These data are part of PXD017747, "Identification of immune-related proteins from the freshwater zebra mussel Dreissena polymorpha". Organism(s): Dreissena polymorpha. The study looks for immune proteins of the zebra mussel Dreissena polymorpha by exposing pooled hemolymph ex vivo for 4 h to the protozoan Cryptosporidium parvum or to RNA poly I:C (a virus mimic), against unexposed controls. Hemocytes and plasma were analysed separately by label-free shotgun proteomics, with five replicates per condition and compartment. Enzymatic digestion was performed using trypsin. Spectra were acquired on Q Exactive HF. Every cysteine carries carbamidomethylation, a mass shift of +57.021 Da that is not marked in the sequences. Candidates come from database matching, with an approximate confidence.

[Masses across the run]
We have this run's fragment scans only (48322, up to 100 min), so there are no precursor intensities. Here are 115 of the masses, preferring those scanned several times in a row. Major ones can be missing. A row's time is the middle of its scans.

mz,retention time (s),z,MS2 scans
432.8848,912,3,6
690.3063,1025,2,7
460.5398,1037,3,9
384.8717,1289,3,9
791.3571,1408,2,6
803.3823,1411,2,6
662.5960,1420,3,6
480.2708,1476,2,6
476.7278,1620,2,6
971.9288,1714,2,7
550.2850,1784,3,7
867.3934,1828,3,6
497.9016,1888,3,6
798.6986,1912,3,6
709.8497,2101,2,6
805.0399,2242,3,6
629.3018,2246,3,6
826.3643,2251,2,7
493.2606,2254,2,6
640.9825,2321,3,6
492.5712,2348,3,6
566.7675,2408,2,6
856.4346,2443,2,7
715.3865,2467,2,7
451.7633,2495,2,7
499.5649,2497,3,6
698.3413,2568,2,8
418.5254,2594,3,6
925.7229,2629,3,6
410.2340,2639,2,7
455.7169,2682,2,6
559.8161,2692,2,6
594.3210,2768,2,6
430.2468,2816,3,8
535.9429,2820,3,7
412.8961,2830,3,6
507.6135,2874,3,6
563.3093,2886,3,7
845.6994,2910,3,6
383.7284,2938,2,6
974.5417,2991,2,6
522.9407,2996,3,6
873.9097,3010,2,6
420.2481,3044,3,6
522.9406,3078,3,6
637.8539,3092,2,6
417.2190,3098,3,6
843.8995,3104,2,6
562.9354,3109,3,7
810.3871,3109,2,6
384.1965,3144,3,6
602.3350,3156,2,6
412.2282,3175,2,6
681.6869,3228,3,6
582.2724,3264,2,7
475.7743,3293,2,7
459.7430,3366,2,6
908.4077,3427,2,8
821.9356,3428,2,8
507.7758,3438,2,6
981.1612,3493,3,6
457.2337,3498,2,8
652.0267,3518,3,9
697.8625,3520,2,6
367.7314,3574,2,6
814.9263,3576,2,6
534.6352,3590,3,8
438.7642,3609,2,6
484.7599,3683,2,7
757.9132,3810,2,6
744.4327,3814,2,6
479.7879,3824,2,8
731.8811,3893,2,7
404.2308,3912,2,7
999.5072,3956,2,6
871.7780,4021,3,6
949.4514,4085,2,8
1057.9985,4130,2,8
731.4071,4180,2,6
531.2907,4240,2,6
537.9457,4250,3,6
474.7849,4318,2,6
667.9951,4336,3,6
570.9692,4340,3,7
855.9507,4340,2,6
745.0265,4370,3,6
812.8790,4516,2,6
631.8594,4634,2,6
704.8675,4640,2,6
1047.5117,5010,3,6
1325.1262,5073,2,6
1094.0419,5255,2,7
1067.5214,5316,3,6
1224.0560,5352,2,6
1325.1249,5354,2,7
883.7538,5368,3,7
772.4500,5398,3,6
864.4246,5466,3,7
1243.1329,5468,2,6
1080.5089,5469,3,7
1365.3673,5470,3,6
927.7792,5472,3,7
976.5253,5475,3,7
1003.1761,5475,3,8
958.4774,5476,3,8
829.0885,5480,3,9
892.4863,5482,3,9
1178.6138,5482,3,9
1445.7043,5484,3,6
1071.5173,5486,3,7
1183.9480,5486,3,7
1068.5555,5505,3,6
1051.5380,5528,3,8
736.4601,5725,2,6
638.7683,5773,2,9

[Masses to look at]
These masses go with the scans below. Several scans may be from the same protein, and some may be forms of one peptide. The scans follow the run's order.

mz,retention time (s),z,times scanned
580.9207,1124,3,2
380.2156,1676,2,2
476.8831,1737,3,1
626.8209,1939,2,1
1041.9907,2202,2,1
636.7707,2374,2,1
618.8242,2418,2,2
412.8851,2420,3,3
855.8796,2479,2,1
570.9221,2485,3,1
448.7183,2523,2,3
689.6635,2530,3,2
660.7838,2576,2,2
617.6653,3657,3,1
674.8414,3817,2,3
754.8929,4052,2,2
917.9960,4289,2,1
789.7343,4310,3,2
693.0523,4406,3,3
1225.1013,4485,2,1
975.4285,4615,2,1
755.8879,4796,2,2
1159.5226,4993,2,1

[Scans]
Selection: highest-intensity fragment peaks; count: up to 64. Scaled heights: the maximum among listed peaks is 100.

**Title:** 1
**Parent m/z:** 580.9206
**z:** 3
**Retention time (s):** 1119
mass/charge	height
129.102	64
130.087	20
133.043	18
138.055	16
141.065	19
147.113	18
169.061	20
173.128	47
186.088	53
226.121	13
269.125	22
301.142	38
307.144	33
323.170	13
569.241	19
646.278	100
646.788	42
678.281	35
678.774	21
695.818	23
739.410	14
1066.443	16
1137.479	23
Peak annotations: {"147.11": "y1 +K", "307.14": "y2 +C", "1066.44": "y8", "1137.48": "y9 +A", "569.24": "y9²⁺", "678.28": "y11²⁺ +AM(ox)", "186.09": "b2 +AN", "129.10": "y1-H2O", "130.09": "y1-NH3", "646.28": "y11-CH4SO²⁺", "169.06": "b2-NH3", "269.13": "b3-H2O", "133.04": "immonium C(cam)"}
Putative peptide: ANTVAM(ox)ACERGEQCK 0.90
Protein: NTR domain-containing protein (DPMN_172131, A0A9D4E2J1)

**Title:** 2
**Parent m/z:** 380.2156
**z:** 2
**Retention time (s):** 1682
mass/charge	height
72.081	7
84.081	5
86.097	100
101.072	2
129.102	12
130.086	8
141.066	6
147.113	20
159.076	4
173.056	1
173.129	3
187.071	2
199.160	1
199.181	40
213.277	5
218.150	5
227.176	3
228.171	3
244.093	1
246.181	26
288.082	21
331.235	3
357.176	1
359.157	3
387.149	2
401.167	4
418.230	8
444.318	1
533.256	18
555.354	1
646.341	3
Peak annotations: {"147.11": "y1 +K", "246.18": "y2 +V", "418.23": "y4 +GD", "533.26": "y5 +D", "646.34": "y6 +I", "227.18": "b2 +LI", "129.10": "y1-H2O", "130.09": "y1-NH3", "228.17": "y2-H2O", "199.18": "a2", "173.06": "int DG", "288.08": "int DGD", "387.15": "int DGDV", "401.17": "int IDGD", "72.08": "immonium V", "84.08": "immonium K-NH3", "86.10": "immonium L/I"}
Putative peptide: LIDGDVK 0.90
Protein: NTR domain-containing protein (DPMN_172131, A0A9D4E2J1)

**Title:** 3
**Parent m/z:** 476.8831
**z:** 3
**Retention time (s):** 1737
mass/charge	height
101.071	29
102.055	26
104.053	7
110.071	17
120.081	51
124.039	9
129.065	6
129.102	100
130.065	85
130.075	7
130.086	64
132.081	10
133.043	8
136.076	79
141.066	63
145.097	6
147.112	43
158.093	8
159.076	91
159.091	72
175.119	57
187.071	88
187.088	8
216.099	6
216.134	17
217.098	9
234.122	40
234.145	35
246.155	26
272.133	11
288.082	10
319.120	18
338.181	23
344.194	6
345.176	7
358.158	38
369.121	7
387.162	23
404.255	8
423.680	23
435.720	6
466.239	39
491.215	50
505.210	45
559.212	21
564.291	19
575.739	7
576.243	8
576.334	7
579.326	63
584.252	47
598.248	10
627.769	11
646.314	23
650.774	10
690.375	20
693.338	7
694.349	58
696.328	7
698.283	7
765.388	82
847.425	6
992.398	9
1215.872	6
Peak annotations: {"147.11": "y1 +K", "234.15": "y2 +S", "435.72": "y6²⁺", "272.13": "b2 +RD", "387.16": "b3 +D", "559.21": "b5 +GD", "358.16": "b6²⁺ +R", "423.68": "b7²⁺ +M", "505.21": "b8²⁺ +Y", "598.25": "b9²⁺ +W", "129.10": "y1-H2O", "130.09": "y1-NH3", "216.13": "y2-H2O", "696.33": "y5-H2O", "627.77": "y10-H2O²⁺", "698.28": "b6-NH3", "992.40": "b8-NH3", "288.08": "int DDG", "104.05": "immonium M", "136.08": "immonium Y", "159.09": "immonium W"}
Putative peptide: RDDGDRMYWSK 0.99
Protein: NTR domain-containing protein (DPMN_172131, A0A9D4E2J1)

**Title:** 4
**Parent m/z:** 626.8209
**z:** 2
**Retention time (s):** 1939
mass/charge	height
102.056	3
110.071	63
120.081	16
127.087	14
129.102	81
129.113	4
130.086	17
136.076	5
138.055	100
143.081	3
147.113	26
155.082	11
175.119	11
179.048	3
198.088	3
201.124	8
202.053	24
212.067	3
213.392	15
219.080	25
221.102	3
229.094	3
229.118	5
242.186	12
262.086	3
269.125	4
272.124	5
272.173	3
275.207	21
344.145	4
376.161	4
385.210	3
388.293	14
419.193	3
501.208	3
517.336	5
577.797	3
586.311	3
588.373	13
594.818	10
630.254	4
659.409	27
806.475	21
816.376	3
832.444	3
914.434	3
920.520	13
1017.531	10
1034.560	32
Peak annotations: {"147.11": "y1 +K", "275.21": "y2 +K", "388.29": "y3 +L", "517.34": "y4 +E", "588.37": "y5 +A", "659.41": "y6 +A", "806.48": "y7 +F", "920.52": "y8 +N", "1034.56": "y9 +N", "219.08": "b2 +AM(ox)", "129.10": "y1-H2O", "130.09": "y1-NH3", "1017.53": "y9-NH3", "155.08": "b2-CH4SO", "269.13": "b3-CH4SO", "914.43": "b9-CH4SO", "594.82": "precursor-CH4SO²⁺", "272.12": "int AAE", "376.16": "int NNF", "385.21": "int AAEL", "419.19": "int FAAE", "102.06": "immonium E", "120.08": "immonium F"}
Putative peptide: AM(ox)NNFAAELKK 0.99
Protein: NTR domain-containing protein (DPMN_172131, A0A9D4E2J1)

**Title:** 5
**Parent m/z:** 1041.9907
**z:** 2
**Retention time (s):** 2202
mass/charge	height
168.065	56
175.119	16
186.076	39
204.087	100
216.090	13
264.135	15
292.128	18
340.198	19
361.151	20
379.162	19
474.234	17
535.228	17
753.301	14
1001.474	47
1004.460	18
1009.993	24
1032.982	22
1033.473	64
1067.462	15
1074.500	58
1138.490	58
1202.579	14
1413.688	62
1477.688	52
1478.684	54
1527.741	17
Peak annotations: {"175.12": "y1 +R", "535.23": "y4 +ACE", "753.30": "y6 +AM(ox)", "1067.46": "y9 +NTV", "1138.49": "y10 +A", "1477.69": "y13 +PNK", "292.13": "b2 +QY", "379.16": "b3 +S", "1074.50": "y10-CH4SO", "1413.69": "y13-CH4SO", "1527.74": "y14-CH4SO", "361.15": "b3-H2O", "474.23": "b4-H2O", "264.14": "a2", "1009.99": "precursor-CH4SO²⁺", "1032.98": "precursor-H2O²⁺", "1033.47": "precursor-NH3²⁺", "340.20": "int PNK", "1478.68": "y13 isotope"}
Putative peptide: QYSINPNKANTVAM(ox)ACER 0.90
Protein: NTR domain-containing protein (DPMN_172131, A0A9D4E2J1)

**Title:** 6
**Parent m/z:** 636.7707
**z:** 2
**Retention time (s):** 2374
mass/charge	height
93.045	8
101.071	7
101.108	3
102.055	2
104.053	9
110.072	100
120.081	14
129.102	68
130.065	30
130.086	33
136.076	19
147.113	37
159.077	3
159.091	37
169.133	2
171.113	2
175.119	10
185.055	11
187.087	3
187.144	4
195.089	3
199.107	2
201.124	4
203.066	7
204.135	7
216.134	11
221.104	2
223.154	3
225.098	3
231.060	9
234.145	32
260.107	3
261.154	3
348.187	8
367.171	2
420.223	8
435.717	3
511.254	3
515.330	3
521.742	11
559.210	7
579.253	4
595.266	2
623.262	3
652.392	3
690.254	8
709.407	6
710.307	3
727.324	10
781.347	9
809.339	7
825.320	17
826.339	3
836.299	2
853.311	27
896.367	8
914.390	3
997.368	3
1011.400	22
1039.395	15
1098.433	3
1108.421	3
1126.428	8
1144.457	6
Relative to scan 3, this peptide measures about 156.10 Da lighter. The peaks in common include that scan's y1, y2 and y6²⁺. Moved by the same mass: scan 3's b3 to 231.06 (b2 here).
Peak annotations: {"147.11": "y1 +K", "234.15": "y2 +S", "420.22": "y3 +W", "435.72": "y6²⁺ +RMY", "521.74": "y8²⁺ +GD", "579.25": "y9²⁺ +D", "231.06": "b2 +DD", "559.21": "b5 +GDR", "690.25": "b6 +M", "853.31": "b7 +Y", "1039.40": "b8 +W", "1126.43": "b9 +S", "129.10": "y1-H2O", "130.09": "y1-NH3", "216.13": "y2-H2O", "836.30": "b7-NH3", "1108.42": "b9-H2O", "203.07": "a2", "825.32": "a7", "1011.40": "a8", "1098.43": "a9", "101.11": "immonium K", "104.05": "immonium M", "136.08": "immonium Y", "159.09": "immonium W"}
Putative peptide: DDGDRMYWSK 0.99
Protein: NTR domain-containing protein (DPMN_172131, A0A9D4E2J1)
Further peaks fit a co-eluting peptide: TQHQNTIMQVSEYSGGK (3+, m/z 636.63): y2 204.14, y3 261.15, y4 348.19, b3 367.17, y5 511.25, y7 727.32

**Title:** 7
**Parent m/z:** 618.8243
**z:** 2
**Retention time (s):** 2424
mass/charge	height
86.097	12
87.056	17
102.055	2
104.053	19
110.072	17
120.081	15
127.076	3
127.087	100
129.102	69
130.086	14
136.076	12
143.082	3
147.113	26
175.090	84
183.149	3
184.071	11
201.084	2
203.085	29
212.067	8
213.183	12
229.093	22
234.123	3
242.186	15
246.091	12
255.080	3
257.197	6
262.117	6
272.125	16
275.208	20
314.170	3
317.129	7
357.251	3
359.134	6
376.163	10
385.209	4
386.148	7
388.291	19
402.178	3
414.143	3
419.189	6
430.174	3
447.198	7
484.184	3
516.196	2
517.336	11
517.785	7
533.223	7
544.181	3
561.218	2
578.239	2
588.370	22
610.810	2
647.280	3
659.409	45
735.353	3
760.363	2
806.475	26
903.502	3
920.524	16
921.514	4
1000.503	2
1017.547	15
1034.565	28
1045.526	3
Compared with scan 4, this peptide measures about 15.99 Da lighter. Shared peaks include that scan's y2, y3, y4, y5, y6, y7, y8 and y9. Moved by the same mass: that scan's b2 to 203.09.
Peak annotations: {"147.11": "y1 +K", "275.21": "y2 +K", "388.29": "y3 +L", "517.34": "y4 +E", "588.37": "y5 +A", "659.41": "y6 +A", "806.48": "y7 +F", "920.52": "y8 +N", "1034.57": "y9 +N", "517.79": "y9²⁺", "203.09": "b2 +AM", "317.13": "b3 +N", "578.24": "b5 +NF", "129.10": "y1-H2O", "130.09": "y1-NH3", "257.20": "y2-H2O", "903.50": "y8-NH3", "1017.55": "y9-NH3", "414.14": "b4-NH3", "561.22": "b5-NH3", "175.09": "a2", "143.08": "int AA", "229.09": "int NN", "234.12": "int NF-CO", "242.19": "int LK", "246.09": "int MN", "262.12": "int NF", "272.13": "int AAE", "314.17": "int AEL", "376.16": "int NNF", "385.21": "int AAEL", "447.20": "int NNFA", "86.10": "immonium L/I", "87.06": "immonium N", "102.06": "immonium E", "104.05": "immonium M", "120.08": "immonium F"}
Putative peptide: AMNNFAAELKK 0.99
Protein: NTR domain-containing protein (DPMN_172131, A0A9D4E2J1)

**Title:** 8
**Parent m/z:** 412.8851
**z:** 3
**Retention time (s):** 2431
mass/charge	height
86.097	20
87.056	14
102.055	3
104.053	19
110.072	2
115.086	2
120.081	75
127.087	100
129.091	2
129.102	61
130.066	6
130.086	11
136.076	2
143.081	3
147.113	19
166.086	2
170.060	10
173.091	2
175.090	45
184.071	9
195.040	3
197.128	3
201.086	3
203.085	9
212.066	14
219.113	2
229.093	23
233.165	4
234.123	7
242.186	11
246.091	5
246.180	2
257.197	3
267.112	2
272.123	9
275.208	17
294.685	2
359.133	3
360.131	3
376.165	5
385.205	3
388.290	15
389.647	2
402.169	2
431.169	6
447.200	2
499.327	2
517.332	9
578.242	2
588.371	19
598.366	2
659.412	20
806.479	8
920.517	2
Same neutral mass as scan 7, in a different charge state and at about the same time. Recurring here: that scan's y1, y2, y3, y4, y5, y6, y7 and y8.
Peak annotations: {"147.11": "y1 +K", "275.21": "y2 +K", "388.29": "y3 +L", "517.33": "y4 +E", "588.37": "y5 +A", "294.69": "y5²⁺", "659.41": "y6 +A", "806.48": "y7 +F", "920.52": "y8 +N", "203.09": "b2 +AM", "431.17": "b4 +NN", "578.24": "b5 +F", "129.10": "y1-H2O", "130.09": "y1-NH3", "257.20": "y2-H2O", "499.33": "y4-H2O", "175.09": "a2", "115.09": "int AA-CO", "143.08": "int AA", "173.09": "int AE-CO", "201.09": "int AE", "219.11": "int FA", "229.09": "int NN", "242.19": "int LK", "246.09": "int MN", "272.12": "int AAE", "360.13": "int MNN", "385.21": "int AAEL", "447.20": "int NNFA", "86.10": "immonium L/I", "87.06": "immonium N", "102.06": "immonium E", "104.05": "immonium M", "120.08": "immonium F"}
Putative peptide: AMNNFAAELKK 0.99
Protein: NTR domain-containing protein (DPMN_172131, A0A9D4E2J1)

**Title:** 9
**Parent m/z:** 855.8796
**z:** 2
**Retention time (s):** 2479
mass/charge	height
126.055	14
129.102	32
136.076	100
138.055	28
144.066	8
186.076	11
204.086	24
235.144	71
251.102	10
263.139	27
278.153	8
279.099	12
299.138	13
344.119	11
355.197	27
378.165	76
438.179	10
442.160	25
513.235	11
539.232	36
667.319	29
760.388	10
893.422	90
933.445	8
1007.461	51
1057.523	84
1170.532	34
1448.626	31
Peak annotations: {"278.15": "y2 +MK", "438.18": "y3 +C", "539.23": "y4 +T", "667.32": "y5 +K", "893.42": "y7 +PE", "1007.46": "y8 +N", "1170.53": "y9 +Y", "1448.63": "y11 +DY", "263.14": "b2 +VY", "378.17": "b3 +D", "129.10": "y1-H2O", "235.14": "a2", "251.10": "int YD-CO", "279.10": "int YD", "355.20": "int PEK", "442.16": "int YDY", "136.08": "immonium Y"}
Putative peptide: VYDYYNPEKTCMK 0.99
Protein: NTR domain-containing protein (DPMN_172131, A0A9D4E2J1)

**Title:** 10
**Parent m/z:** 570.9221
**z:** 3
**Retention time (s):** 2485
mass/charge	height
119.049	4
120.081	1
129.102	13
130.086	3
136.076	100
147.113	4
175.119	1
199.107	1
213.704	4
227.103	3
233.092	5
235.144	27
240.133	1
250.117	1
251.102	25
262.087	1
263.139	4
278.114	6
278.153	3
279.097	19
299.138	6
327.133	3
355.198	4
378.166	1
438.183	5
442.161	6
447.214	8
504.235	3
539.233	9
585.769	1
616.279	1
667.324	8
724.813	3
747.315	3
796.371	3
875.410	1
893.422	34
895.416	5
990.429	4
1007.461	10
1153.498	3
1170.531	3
The same neutral mass as scan 9, at another charge and at about the same time. Shared peaks include scan 9's b3, y2, y3, y4, y5, y7, y8 and y9.
Peak annotations: {"147.11": "y1 +K", "278.15": "y2 +M", "438.18": "y3 +C", "539.23": "y4 +T", "667.32": "y5 +K", "796.37": "y6 +E", "893.42": "y7 +P", "447.21": "y7²⁺", "1007.46": "y8 +N", "504.24": "y8²⁺", "1170.53": "y9 +Y", "585.77": "y9²⁺", "724.81": "y11²⁺ +DY", "263.14": "b2 +VY", "378.17": "b3 +D", "129.10": "y1-H2O", "130.09": "y1-NH3", "875.41": "y7-H2O", "990.43": "y8-NH3", "1153.50": "y9-NH3", "235.14": "a2", "199.11": "int PE-CO", "227.10": "int PE", "250.12": "int YN-CO", "251.10": "int YD-CO", "262.09": "int TC", "278.11": "int YN", "279.10": "int YD", "299.14": "int YY-CO", "327.13": "int YY", "355.20": "int PEK", "442.16": "int YDY", "616.28": "int PEKTC", "747.32": "int PEKTCM", "136.08": "immonium Y"}
Putative peptide: VYDYYNPEKTCMK 0.99
Protein: NTR domain-containing protein (DPMN_172131, A0A9D4E2J1)

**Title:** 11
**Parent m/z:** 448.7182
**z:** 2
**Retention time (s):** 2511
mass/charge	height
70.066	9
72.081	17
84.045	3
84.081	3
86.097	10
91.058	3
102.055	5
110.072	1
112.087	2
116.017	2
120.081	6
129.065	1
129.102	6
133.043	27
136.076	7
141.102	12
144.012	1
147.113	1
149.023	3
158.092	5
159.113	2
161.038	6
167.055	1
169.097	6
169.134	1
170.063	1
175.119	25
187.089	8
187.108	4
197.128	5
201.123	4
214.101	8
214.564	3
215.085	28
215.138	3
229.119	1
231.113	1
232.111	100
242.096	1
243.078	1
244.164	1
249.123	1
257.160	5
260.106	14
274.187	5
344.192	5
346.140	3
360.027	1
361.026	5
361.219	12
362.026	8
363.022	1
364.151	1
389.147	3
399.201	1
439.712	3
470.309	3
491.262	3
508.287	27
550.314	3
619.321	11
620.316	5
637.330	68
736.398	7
Peak annotations: {"175.12": "y1 +R", "274.19": "y2 +V", "361.22": "y3 +S", "508.29": "y4 +F", "637.33": "y5 +E", "736.40": "y6 +V", "260.11": "b2 +CV", "389.15": "b3 +E", "158.09": "y1-NH3", "257.16": "y2-NH3", "344.19": "y3-NH3", "491.26": "y4-NH3", "619.32": "y5-H2O", "242.10": "b2-H2O", "133.04": "a1", "232.11": "a2", "439.71": "precursor-H2O²⁺", "159.11": "int SV-CO", "169.10": "int SV-H2O", "187.11": "int SV", "201.12": "int VE-CO", "229.12": "int VE", "346.14": "int EFS-H2O", "364.15": "int EFS", "72.08": "immonium V", "84.05": "immonium E-H2O", "102.06": "immonium E", "112.09": "immonium R-NH3", "120.08": "immonium F"}
Putative peptide: CVEFSVR 0.99
Protein: NTR domain-containing protein (DPMN_172131, A0A9D4E2J1)

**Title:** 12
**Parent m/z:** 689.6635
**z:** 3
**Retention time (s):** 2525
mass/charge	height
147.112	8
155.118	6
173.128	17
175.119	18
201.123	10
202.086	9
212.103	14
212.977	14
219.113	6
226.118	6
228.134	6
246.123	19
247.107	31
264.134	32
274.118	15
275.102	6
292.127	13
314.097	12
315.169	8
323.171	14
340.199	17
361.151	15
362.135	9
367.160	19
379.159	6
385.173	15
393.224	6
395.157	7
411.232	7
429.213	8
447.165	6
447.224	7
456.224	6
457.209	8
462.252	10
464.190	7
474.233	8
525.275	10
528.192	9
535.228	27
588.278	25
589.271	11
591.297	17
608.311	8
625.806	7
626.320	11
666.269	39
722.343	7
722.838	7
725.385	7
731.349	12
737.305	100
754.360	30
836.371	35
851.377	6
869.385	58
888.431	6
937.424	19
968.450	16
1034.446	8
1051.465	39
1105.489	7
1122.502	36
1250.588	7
Against scan 5, this peptide measures about 16.00 Da lighter. Shared peaks include that scan's b2, b3, y1 and y4. Moved by the same mass: scan 5's y6 to 737.31, y9 to 1051.47, y10 to 1122.50.
Peak annotations: {"175.12": "y1 +R", "464.19": "y3 +CE", "535.23": "y4 +A", "666.27": "y5 +M", "737.31": "y6 +A", "836.37": "y7 +V", "937.42": "y8 +T", "1051.47": "y9 +N", "1122.50": "y10 +A", "1250.59": "y11 +K", "625.81": "y11²⁺", "731.35": "y13²⁺ +PN", "888.43": "y16²⁺ +SIN", "292.13": "b2 +QY", "379.16": "b3 +S", "447.17": "y3-NH3", "1034.45": "y9-NH3", "1105.49": "y10-NH3", "722.34": "y13-H2O²⁺", "722.84": "y13-NH3²⁺", "274.12": "b2-H2O", "275.10": "b2-NH3", "361.15": "b3-H2O", "362.14": "b3-NH3", "474.23": "b4-H2O", "588.28": "b5-H2O", "589.27": "b5-NH3", "264.13": "a2", "173.13": "int SI-CO", "201.12": "int SI", "212.10": "int NP", "228.13": "int IN", "340.20": "int PNK", "411.23": "int PNKA", "525.28": "int PNKAN", "626.32": "int PNKANT"}
Putative peptide: QYSINPNKANTVAMACER 0.99
Protein: NTR domain-containing protein (DPMN_172131, A0A9D4E2J1)

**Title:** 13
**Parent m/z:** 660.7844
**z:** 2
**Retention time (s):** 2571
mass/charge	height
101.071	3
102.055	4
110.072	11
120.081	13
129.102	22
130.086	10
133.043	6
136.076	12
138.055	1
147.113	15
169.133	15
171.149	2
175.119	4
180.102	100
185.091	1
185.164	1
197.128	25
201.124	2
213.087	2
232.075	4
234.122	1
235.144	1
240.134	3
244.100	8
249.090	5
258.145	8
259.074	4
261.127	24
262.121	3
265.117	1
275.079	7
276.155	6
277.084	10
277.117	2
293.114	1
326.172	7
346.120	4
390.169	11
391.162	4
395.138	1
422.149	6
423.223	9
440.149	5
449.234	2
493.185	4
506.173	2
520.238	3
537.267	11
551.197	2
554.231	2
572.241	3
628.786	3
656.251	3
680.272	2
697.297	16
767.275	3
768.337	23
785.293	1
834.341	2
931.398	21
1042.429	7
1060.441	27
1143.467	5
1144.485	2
Peak annotations: {"147.11": "y1 +K", "276.16": "y2 +E", "423.22": "y3 +F", "537.27": "y4 +N", "697.30": "y5 +C", "768.34": "y6 +A", "931.40": "y7 +Y", "1060.44": "y8 +E", "261.13": "b2 +LM(ox)", "390.17": "b3 +E", "129.10": "y1-H2O", "130.09": "y1-NH3", "258.15": "y2-H2O", "520.24": "y4-NH3", "680.27": "y5-NH3", "1042.43": "y8-H2O", "197.13": "b2-CH4SO", "326.17": "b3-CH4SO", "834.34": "b7-CH4SO", "628.79": "precursor-CH4SO²⁺", "232.08": "int AC", "249.09": "int M(ox)E-CO", "259.07": "int M(ox)E-H2O", "265.12": "int EY-CO", "275.08": "int CN", "277.08": "int M(ox)E", "277.12": "int FE", "293.11": "int EY", "346.12": "int ACN", "391.16": "int NFE", "395.14": "int YAC", "422.15": "int CNF", "440.15": "int M(ox)EY", "493.19": "int ACNF", "102.06": "immonium E", "120.08": "immonium F", "133.04": "immonium C(cam)", "136.08": "immonium Y"}
Putative peptide: LM(ox)EYACNFEK 0.99
Protein: NTR domain-containing protein (DPMN_172131, A0A9D4E2J1)

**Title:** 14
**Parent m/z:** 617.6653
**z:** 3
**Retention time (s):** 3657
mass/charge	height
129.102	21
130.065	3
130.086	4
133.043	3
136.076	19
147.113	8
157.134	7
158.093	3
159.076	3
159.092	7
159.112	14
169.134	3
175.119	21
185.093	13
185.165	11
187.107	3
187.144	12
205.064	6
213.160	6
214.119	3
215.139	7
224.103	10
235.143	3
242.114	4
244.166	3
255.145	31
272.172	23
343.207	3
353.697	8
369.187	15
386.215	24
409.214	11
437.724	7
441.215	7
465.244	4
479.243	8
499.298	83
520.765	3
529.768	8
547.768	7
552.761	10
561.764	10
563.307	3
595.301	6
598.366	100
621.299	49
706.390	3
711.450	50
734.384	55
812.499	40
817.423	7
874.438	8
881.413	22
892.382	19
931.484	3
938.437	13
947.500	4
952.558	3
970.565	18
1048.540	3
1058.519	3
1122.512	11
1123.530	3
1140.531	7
Peak annotations: {"175.12": "y1 +R", "272.17": "y2 +P", "386.22": "y3 +N", "499.30": "y4 +I", "598.37": "y5 +V", "711.45": "y6 +L", "812.50": "y7 +T", "970.57": "y9 +GT", "187.11": "b2 +SV", "343.21": "b3 +R", "621.30": "b5 +YD", "734.38": "b6 +L", "881.41": "b7 +M(ox)", "441.22": "b7²⁺", "938.44": "b8 +G", "1140.53": "b10 +TT", "158.09": "y1-NH3", "255.15": "y2-NH3", "369.19": "y3-NH3", "952.56": "y9-H2O", "817.42": "b7-CH4SO", "874.44": "b8-CH4SO", "1122.51": "b10-H2O", "561.76": "b10-H2O²⁺", "159.11": "a2", "706.39": "a6", "159.08": "int GT", "185.17": "int LV-CO", "187.14": "int TL-CO", "205.06": "int M(ox)G", "213.16": "int LV", "215.14": "int TL", "136.08": "immonium Y"}
Putative peptide: SVRYDLM(ox)GTTLVINPR 0.99
Protein: NTR domain-containing protein (DPMN_172131, A0A9D4E2J1)

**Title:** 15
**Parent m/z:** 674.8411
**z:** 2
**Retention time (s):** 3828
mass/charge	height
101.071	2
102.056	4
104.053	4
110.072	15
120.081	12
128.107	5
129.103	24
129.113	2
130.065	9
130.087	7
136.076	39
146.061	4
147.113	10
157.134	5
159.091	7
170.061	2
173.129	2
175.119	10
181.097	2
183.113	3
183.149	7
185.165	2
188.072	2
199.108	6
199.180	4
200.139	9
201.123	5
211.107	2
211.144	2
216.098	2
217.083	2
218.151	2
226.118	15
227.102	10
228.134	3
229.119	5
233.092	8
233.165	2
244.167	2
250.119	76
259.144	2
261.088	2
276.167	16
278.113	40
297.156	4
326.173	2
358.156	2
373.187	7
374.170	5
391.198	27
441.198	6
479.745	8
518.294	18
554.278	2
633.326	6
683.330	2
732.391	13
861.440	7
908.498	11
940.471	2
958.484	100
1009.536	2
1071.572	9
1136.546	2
Peak annotations: {"175.12": "y1 +R", "276.17": "y2 +T", "518.29": "y4 +LE", "633.33": "y5 +D", "732.39": "y6 +V", "861.44": "y7 +E", "958.48": "y8 +P", "479.75": "y8²⁺", "1071.57": "y9 +I", "278.11": "b2 +NY", "391.20": "b3 +I", "259.14": "y2-NH3", "940.47": "y8-H2O", "261.09": "b2-NH3", "373.19": "b3-H2O", "374.17": "b3-NH3", "250.12": "a2", "183.15": "int IP-CO", "199.11": "int PE-CO", "201.12": "int EV-CO", "211.11": "int EV-H2O", "211.14": "int IP", "227.10": "int PE", "229.12": "int EV", "326.17": "int PEV", "441.20": "int PEVD", "683.33": "int PEVDLE", "102.06": "immonium E", "129.11": "immonium R", "136.08": "immonium Y"}
Putative peptide: NYIPEVDLETR 0.99
Protein: NTR domain-containing protein (DPMN_172131, A0A9D4E2J1)

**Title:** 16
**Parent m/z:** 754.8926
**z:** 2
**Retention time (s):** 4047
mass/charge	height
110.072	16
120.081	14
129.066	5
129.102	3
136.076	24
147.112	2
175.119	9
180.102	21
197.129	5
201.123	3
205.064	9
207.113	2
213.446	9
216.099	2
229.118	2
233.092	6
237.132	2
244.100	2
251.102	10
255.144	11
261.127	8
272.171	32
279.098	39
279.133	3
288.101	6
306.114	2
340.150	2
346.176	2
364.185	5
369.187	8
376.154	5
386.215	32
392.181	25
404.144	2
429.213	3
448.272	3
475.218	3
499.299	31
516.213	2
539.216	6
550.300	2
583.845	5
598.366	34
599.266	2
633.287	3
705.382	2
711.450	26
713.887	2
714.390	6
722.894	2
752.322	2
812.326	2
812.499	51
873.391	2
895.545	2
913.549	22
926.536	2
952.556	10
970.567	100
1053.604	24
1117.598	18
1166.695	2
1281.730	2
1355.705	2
Against scan 14, this peptide measures about 342.20 Da lighter. Recurring here: scan 14's y1, y2, y3, y4, y5, y6, y7 and y9. Moved by the same mass: scan 14's b5 to 279.10 (b2 here), b6 to 392.18 (b3 here), b7 to 539.22 (b4 here).
Peak annotations: {"175.12": "y1 +R", "272.17": "y2 +P", "386.22": "y3 +N", "499.30": "y4 +I", "598.37": "y5 +V", "711.45": "y6 +L", "812.50": "y7 +T", "913.55": "y8 +T", "970.57": "y9 +G", "1117.60": "y10 +M(ox)", "279.10": "b2 +YD", "392.18": "b3 +L", "539.22": "b4 +M(ox)", "255.14": "y2-NH3", "369.19": "y3-NH3", "448.27": "y8-H2O²⁺", "952.56": "y9-H2O", "1053.60": "y10-CH4SO", "550.30": "y10-H2O²⁺", "1166.70": "y11-CH4SO", "475.22": "b4-CH4SO", "633.29": "b6-CH4SO", "251.10": "a2", "364.19": "a3", "722.89": "precursor-CH4SO²⁺", "201.12": "int DL-CO", "205.06": "int M(ox)G", "229.12": "int DL", "261.13": "int LM(ox)", "288.10": "int M(ox)GT-H2O", "306.11": "int M(ox)GT", "376.15": "int DLM(ox)", "136.08": "immonium Y"}
Putative peptide: YDLM(ox)GTTLVINPR 0.99
Protein: NTR domain-containing protein (DPMN_172131, A0A9D4E2J1)

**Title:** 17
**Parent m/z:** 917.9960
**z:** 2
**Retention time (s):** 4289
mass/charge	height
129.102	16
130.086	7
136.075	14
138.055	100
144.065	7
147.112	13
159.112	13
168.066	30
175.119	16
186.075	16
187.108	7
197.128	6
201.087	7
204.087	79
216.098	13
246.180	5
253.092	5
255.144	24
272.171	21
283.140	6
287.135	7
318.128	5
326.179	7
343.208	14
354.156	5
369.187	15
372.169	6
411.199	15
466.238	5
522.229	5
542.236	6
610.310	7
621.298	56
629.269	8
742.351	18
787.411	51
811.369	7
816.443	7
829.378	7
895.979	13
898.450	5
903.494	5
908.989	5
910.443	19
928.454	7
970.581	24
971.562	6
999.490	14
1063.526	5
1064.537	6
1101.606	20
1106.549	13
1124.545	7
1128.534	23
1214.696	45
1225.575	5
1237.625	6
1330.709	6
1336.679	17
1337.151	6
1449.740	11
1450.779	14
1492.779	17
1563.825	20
Compared with scan 14, the neutral mass is about 16.00 Da lighter. Recurring here: scan 14's b2, b3, b5, y1 and y2. Moved by the same mass: that scan's b10 to 1124.55.
Peak annotations: {"175.12": "y1 +R", "272.17": "y2 +P", "1101.61": "y10", "1214.70": "y11 +L", "1492.78": "y13 +YD", "187.11": "b2 +SV", "343.21": "b3 +R", "621.30": "b5 +YD", "1124.55": "b10", "1237.63": "b11 +L", "1336.68": "b12 +V", "1563.83": "b14 +IN", "255.14": "y2-NH3", "369.19": "y3-NH3", "326.18": "b3-NH3", "610.31": "b11-H2O²⁺", "159.11": "a2", "908.99": "precursor-H2O²⁺", "136.08": "immonium Y"}
Putative peptide: SVRYDLMGTTLVINPR 0.99
Protein: NTR domain-containing protein (DPMN_172131, A0A9D4E2J1)
Further peaks fit a co-eluting peptide: AYHEQLSVAEITNACFEPANQMVK (3+, m/z 917.43): y1 147.11, y2 246.18, b3 372.17, b5 629.27, b6 742.35, y7 787.41, b7 829.38, b8 928.45, b9 999.49, y9 1063.53, b10 1128.53

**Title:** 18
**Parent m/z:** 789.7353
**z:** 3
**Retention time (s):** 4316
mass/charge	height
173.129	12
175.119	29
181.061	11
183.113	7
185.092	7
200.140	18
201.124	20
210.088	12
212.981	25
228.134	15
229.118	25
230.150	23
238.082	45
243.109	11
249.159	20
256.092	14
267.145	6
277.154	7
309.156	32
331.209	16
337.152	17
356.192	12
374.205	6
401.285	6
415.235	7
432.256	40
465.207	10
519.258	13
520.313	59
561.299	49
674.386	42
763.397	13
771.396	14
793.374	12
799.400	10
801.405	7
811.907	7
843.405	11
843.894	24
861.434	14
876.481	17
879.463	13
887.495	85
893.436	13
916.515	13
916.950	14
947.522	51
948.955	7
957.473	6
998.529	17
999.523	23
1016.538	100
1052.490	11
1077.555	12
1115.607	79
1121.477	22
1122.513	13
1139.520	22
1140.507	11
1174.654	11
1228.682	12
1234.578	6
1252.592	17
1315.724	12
Peak annotations: {"175.12": "y1 +R", "331.21": "y3 +GV", "432.26": "y4 +T", "561.30": "y5 +E", "674.39": "y6 +L", "887.50": "y8 +VN", "1016.54": "y9 +E", "1115.61": "y10 +V", "1228.68": "y11 +I", "1315.72": "y12 +S", "230.15": "b2 +TK", "793.37": "b7", "1252.59": "b12", "771.40": "y7-NH3", "998.53": "y9-H2O", "1234.58": "b12-H2O", "173.13": "int SI-CO", "183.11": "int SI-H2O", "185.09": "int SP", "200.14": "int NL-CO", "201.12": "int SI", "228.13": "int NL", "229.12": "int VE"}
Putative peptide: TKSPSYEAGMSIVEVNLETGVR 0.99
Protein: NTR domain-containing protein (DPMN_172131, A0A9D4E2J1)

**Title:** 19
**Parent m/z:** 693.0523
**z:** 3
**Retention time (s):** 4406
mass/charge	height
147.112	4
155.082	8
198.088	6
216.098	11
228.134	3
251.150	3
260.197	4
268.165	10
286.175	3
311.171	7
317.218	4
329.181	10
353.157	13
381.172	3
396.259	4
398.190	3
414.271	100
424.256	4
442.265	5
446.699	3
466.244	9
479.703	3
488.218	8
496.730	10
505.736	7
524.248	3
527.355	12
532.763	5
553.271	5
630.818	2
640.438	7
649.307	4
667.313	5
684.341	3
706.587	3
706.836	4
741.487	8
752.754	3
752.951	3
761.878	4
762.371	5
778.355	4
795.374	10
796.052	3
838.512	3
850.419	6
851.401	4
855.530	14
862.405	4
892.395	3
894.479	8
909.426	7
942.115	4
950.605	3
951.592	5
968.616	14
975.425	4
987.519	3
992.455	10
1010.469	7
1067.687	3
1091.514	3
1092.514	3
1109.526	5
Peak annotations: {"147.11": "y1 +K", "260.20": "y2 +L", "317.22": "y3 +G", "414.27": "y4 +P", "527.36": "y5 +I", "640.44": "y6 +L", "741.49": "y7 +T", "855.53": "y8 +N", "968.62": "y9 +L", "1067.69": "y10 +V", "216.10": "b2 +TN", "353.16": "b3 +H", "466.24": "b4 +L", "553.27": "b5 +S", "667.31": "b6 +N", "795.37": "b7 +Q", "398.19": "b7²⁺", "1010.47": "b9 +NT", "505.74": "b9²⁺", "1109.53": "b10 +V", "396.26": "y4-H2O", "950.61": "y9-H2O", "951.59": "y9-NH3", "198.09": "b2-H2O", "649.31": "b6-H2O", "778.36": "b7-NH3", "892.40": "b8-NH3", "446.70": "b8-NH3²⁺", "992.46": "b9-H2O", "496.73": "b9-H2O²⁺", "1091.51": "b10-H2O", "1092.51": "b10-NH3", "155.08": "int PG", "228.13": "int LN", "251.15": "int HL", "268.17": "int IPG", "311.17": "int LNT-H2O", "329.18": "int LNT", "442.27": "int LNTL"}
Putative peptide: TNHLSNQNTVLNTLIPGLK 0.99
Protein: NTR domain-containing protein (DPMN_172131, A0A9D4E2J1)

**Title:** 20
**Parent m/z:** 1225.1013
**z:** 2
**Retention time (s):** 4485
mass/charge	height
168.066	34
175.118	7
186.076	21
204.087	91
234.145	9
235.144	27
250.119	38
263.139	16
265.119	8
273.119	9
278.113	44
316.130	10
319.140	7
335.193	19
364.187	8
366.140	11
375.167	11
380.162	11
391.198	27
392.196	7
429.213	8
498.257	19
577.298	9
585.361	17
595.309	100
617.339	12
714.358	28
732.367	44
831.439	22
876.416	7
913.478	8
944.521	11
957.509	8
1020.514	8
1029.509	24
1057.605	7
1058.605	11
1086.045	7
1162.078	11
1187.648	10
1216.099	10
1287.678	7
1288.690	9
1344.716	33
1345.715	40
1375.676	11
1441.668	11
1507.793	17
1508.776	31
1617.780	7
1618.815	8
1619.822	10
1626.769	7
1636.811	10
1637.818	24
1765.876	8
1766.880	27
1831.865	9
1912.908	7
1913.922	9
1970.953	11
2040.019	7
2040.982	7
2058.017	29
Peak annotations: {"617.34": "y5", "732.37": "y6 +D", "876.42": "y8 +SG", "1375.68": "y12", "2058.02": "y18", "1029.51": "y18²⁺", "1086.05": "y19²⁺ +I", "278.11": "b2 +NY", "391.20": "b3 +I", "1831.87": "b16", "714.36": "y6-H2O", "2040.02": "y18-H2O", "2040.98": "y18-NH3", "1020.51": "y18-H2O²⁺", "250.12": "a2", "1216.10": "precursor-NH3²⁺"}
Putative peptide: NYIPEVDLETRIESGDGQWVK selected as M+1 0.40
Protein: NTR domain-containing protein (DPMN_172131, A0A9D4E2J1), if the peptide is right

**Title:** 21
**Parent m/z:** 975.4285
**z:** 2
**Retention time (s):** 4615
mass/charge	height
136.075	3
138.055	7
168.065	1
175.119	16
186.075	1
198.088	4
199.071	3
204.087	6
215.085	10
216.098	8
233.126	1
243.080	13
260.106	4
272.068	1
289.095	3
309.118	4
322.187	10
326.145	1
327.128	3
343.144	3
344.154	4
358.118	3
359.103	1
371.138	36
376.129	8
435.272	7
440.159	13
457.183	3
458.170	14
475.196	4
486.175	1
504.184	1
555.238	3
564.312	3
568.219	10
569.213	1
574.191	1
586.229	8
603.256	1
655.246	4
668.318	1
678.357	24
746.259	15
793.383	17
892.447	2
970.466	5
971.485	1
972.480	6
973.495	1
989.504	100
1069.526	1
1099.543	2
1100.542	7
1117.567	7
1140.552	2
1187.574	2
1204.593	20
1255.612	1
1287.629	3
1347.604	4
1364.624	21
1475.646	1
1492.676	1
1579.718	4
Peak annotations: {"175.12": "y1 +R", "322.19": "y2 +F", "435.27": "y3 +L", "564.31": "y4 +E", "972.48": "y8", "1100.54": "y9 +Q", "1187.57": "y10 +S", "1347.60": "y11 +C", "1475.65": "y12 +Q", "260.11": "b2 +CV", "475.20": "b4 +QS", "603.26": "b5 +Q", "371.14": "b3-NH3", "457.18": "b4-H2O", "458.17": "b4-NH3", "586.23": "b5-NH3", "746.26": "b6-NH3", "326.15": "int QSQ-H2O", "344.15": "int QSQ", "358.12": "int SQC-H2O", "376.13": "int SQC", "504.18": "int QSQC"}
Putative peptide: CVQSQCSQPVD(-h2o)DELFR 0.45; else CVQSQCSQPVDD(-h2o)ELFR 0.45
Positional isomers that this scan does not fully resolve.
Protein: NTR domain-containing protein (DPMN_172131, A0A9D4E2J1)

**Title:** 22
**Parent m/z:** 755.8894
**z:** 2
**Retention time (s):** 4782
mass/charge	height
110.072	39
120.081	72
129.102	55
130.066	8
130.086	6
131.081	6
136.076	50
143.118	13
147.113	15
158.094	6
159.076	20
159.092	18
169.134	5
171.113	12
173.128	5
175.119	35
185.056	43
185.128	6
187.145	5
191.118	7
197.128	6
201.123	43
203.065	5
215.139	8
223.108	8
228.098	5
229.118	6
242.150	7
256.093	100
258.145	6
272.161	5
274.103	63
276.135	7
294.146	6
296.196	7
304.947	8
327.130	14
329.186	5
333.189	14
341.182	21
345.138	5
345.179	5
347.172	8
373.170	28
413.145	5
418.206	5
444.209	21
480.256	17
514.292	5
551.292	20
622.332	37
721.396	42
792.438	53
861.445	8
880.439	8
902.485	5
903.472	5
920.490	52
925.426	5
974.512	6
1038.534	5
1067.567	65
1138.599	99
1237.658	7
Peak annotations: {"175.12": "y1 +R", "333.19": "y3 +SA", "480.26": "y4 +F", "551.29": "y5 +A", "622.33": "y6 +A", "721.40": "y7 +V", "792.44": "y8 +A", "920.49": "y9 +Q", "1067.57": "y10 +F", "1138.60": "y11 +A", "1237.66": "y12 +V", "203.07": "b2 +DS", "274.10": "b3 +A", "373.17": "b4 +V", "444.21": "b5 +A", "158.09": "y1-NH3", "902.49": "y9-H2O", "903.47": "y9-NH3", "185.06": "b2-H2O", "256.09": "b3-H2O", "345.18": "a4", "131.08": "int SA-CO", "143.12": "int AV-CO", "159.08": "int SA", "171.11": "int AV", "242.15": "int AVA", "258.15": "int SAV", "276.14": "int FQ", "347.17": "int AFQ", "418.21": "int AFQA", "120.08": "immonium F"}
Putative peptide: DSAVAFQAVAAFSAR 0.99
Protein: NTR domain-containing protein (DPMN_172131, A0A9D4E2J1)

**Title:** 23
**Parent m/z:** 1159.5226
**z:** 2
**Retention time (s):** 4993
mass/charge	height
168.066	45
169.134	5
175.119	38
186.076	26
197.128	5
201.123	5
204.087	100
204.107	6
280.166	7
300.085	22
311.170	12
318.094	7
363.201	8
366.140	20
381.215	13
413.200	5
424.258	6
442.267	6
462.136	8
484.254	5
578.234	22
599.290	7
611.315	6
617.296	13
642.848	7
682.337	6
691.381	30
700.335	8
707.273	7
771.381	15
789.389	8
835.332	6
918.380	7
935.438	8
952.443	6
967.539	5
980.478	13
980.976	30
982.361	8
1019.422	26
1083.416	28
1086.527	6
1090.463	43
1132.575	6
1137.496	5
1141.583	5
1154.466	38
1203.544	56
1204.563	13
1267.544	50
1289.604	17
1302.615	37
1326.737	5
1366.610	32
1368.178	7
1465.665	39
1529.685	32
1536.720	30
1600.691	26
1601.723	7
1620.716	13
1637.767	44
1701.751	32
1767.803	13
Peak annotations: {"175.12": "y1 +R", "578.23": "y4 +CQD", "707.27": "y5 +E", "835.33": "y6 +Q", "982.36": "y7 +M(ox)", "1083.42": "y8 +T", "1154.47": "y9 +A", "1267.54": "y10 +L", "1366.61": "y11 +V", "1529.69": "y12 +Y", "1600.69": "y13 +A", "1701.75": "y14 +T", "617.30": "b6", "789.39": "b8 +TA", "952.44": "b9 +Y", "1019.42": "y8-CH4SO", "1090.46": "y9-CH4SO", "1203.54": "y10-CH4SO", "1302.62": "y11-CH4SO", "1465.67": "y12-CH4SO", "1637.77": "y14-CH4SO", "599.29": "b6-H2O", "700.34": "b7-H2O", "771.38": "b8-H2O"}
Putative peptide: DFGPSLTAYVLATM(ox)QECQDR 0.99
Protein: NTR domain-containing protein (DPMN_172131, A0A9D4E2J1)

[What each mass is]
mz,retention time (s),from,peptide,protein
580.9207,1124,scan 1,ANTVAM(ox)ACERGEQCK,NTR domain-containing protein (A0A9D4E2J1)
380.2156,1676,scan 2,LIDGDVK,NTR domain-containing protein (A0A9D4E2J1)
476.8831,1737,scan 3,RDDGDRMYWSK,NTR domain-containing protein (A0A9D4E2J1)
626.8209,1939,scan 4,AM(ox)NNFAAELKK,NTR domain-containing protein (A0A9D4E2J1)
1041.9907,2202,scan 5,QYSINPNKANTVAM(ox)ACER,NTR domain-containing protein (A0A9D4E2J1)
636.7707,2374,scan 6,DDGDRMYWSK,NTR domain-containing protein (A0A9D4E2J1)
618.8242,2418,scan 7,AMNNFAAELKK,NTR domain-containing protein (A0A9D4E2J1)
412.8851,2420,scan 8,AMNNFAAELKK,NTR domain-containing protein (A0A9D4E2J1)
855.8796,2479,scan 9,VYDYYNPEKTCMK,NTR domain-containing protein (A0A9D4E2J1)
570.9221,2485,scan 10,VYDYYNPEKTCMK,NTR domain-containing protein (A0A9D4E2J1)
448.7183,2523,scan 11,CVEFSVR,NTR domain-containing protein (A0A9D4E2J1)
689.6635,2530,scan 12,QYSINPNKANTVAMACER,NTR domain-containing protein (A0A9D4E2J1)
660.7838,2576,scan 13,LM(ox)EYACNFEK,NTR domain-containing protein (A0A9D4E2J1)
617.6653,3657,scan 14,SVRYDLM(ox)GTTLVINPR,NTR domain-containing protein (A0A9D4E2J1)
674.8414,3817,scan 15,NYIPEVDLETR,NTR domain-containing protein (A0A9D4E2J1)
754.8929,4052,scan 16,YDLM(ox)GTTLVINPR,NTR domain-containing protein (A0A9D4E2J1)
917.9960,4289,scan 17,SVRYDLMGTTLVINPR,NTR domain-containing protein (A0A9D4E2J1)
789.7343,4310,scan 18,TKSPSYEAGMSIVEVNLETGVR,NTR domain-containing protein (A0A9D4E2J1)
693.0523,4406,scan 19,TNHLSNQNTVLNTLIPGLK,NTR domain-containing protein (A0A9D4E2J1)
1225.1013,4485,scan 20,NYIPEVDLETRIESGDGQWVK selected as M+1 (only a guess),"NTR domain-containing protein (A0A9D4E2J1), if the peptide is right"
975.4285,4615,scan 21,CVQSQCSQPVD(-h2o)DELFR (site uncertain),NTR domain-containing protein (A0A9D4E2J1)
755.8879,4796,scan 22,DSAVAFQAVAAFSAR,NTR domain-containing protein (A0A9D4E2J1)
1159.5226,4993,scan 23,DFGPSLTAYVLATM(ox)QECQDR,NTR domain-containing protein (A0A9D4E2J1)

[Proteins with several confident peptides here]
- Scans 1, 2, 3, 4, 5, 6, 7, 8, 9, 10, 11, 12, 13, 14, 15, 16, 17, 18, 19, 21, 22 and 23: 17 peptides of NTR domain-containing protein (DPMN_172131, A0A9D4E2J1). These scans cover residues 1159-1178, 1235-1245, 1296-1321, 1332-1350, 1452-1480, 1545-1596, 1619-1628, 1701-1723 and 1731-1741 of its 1747 residues. Scan 20 may belong here too.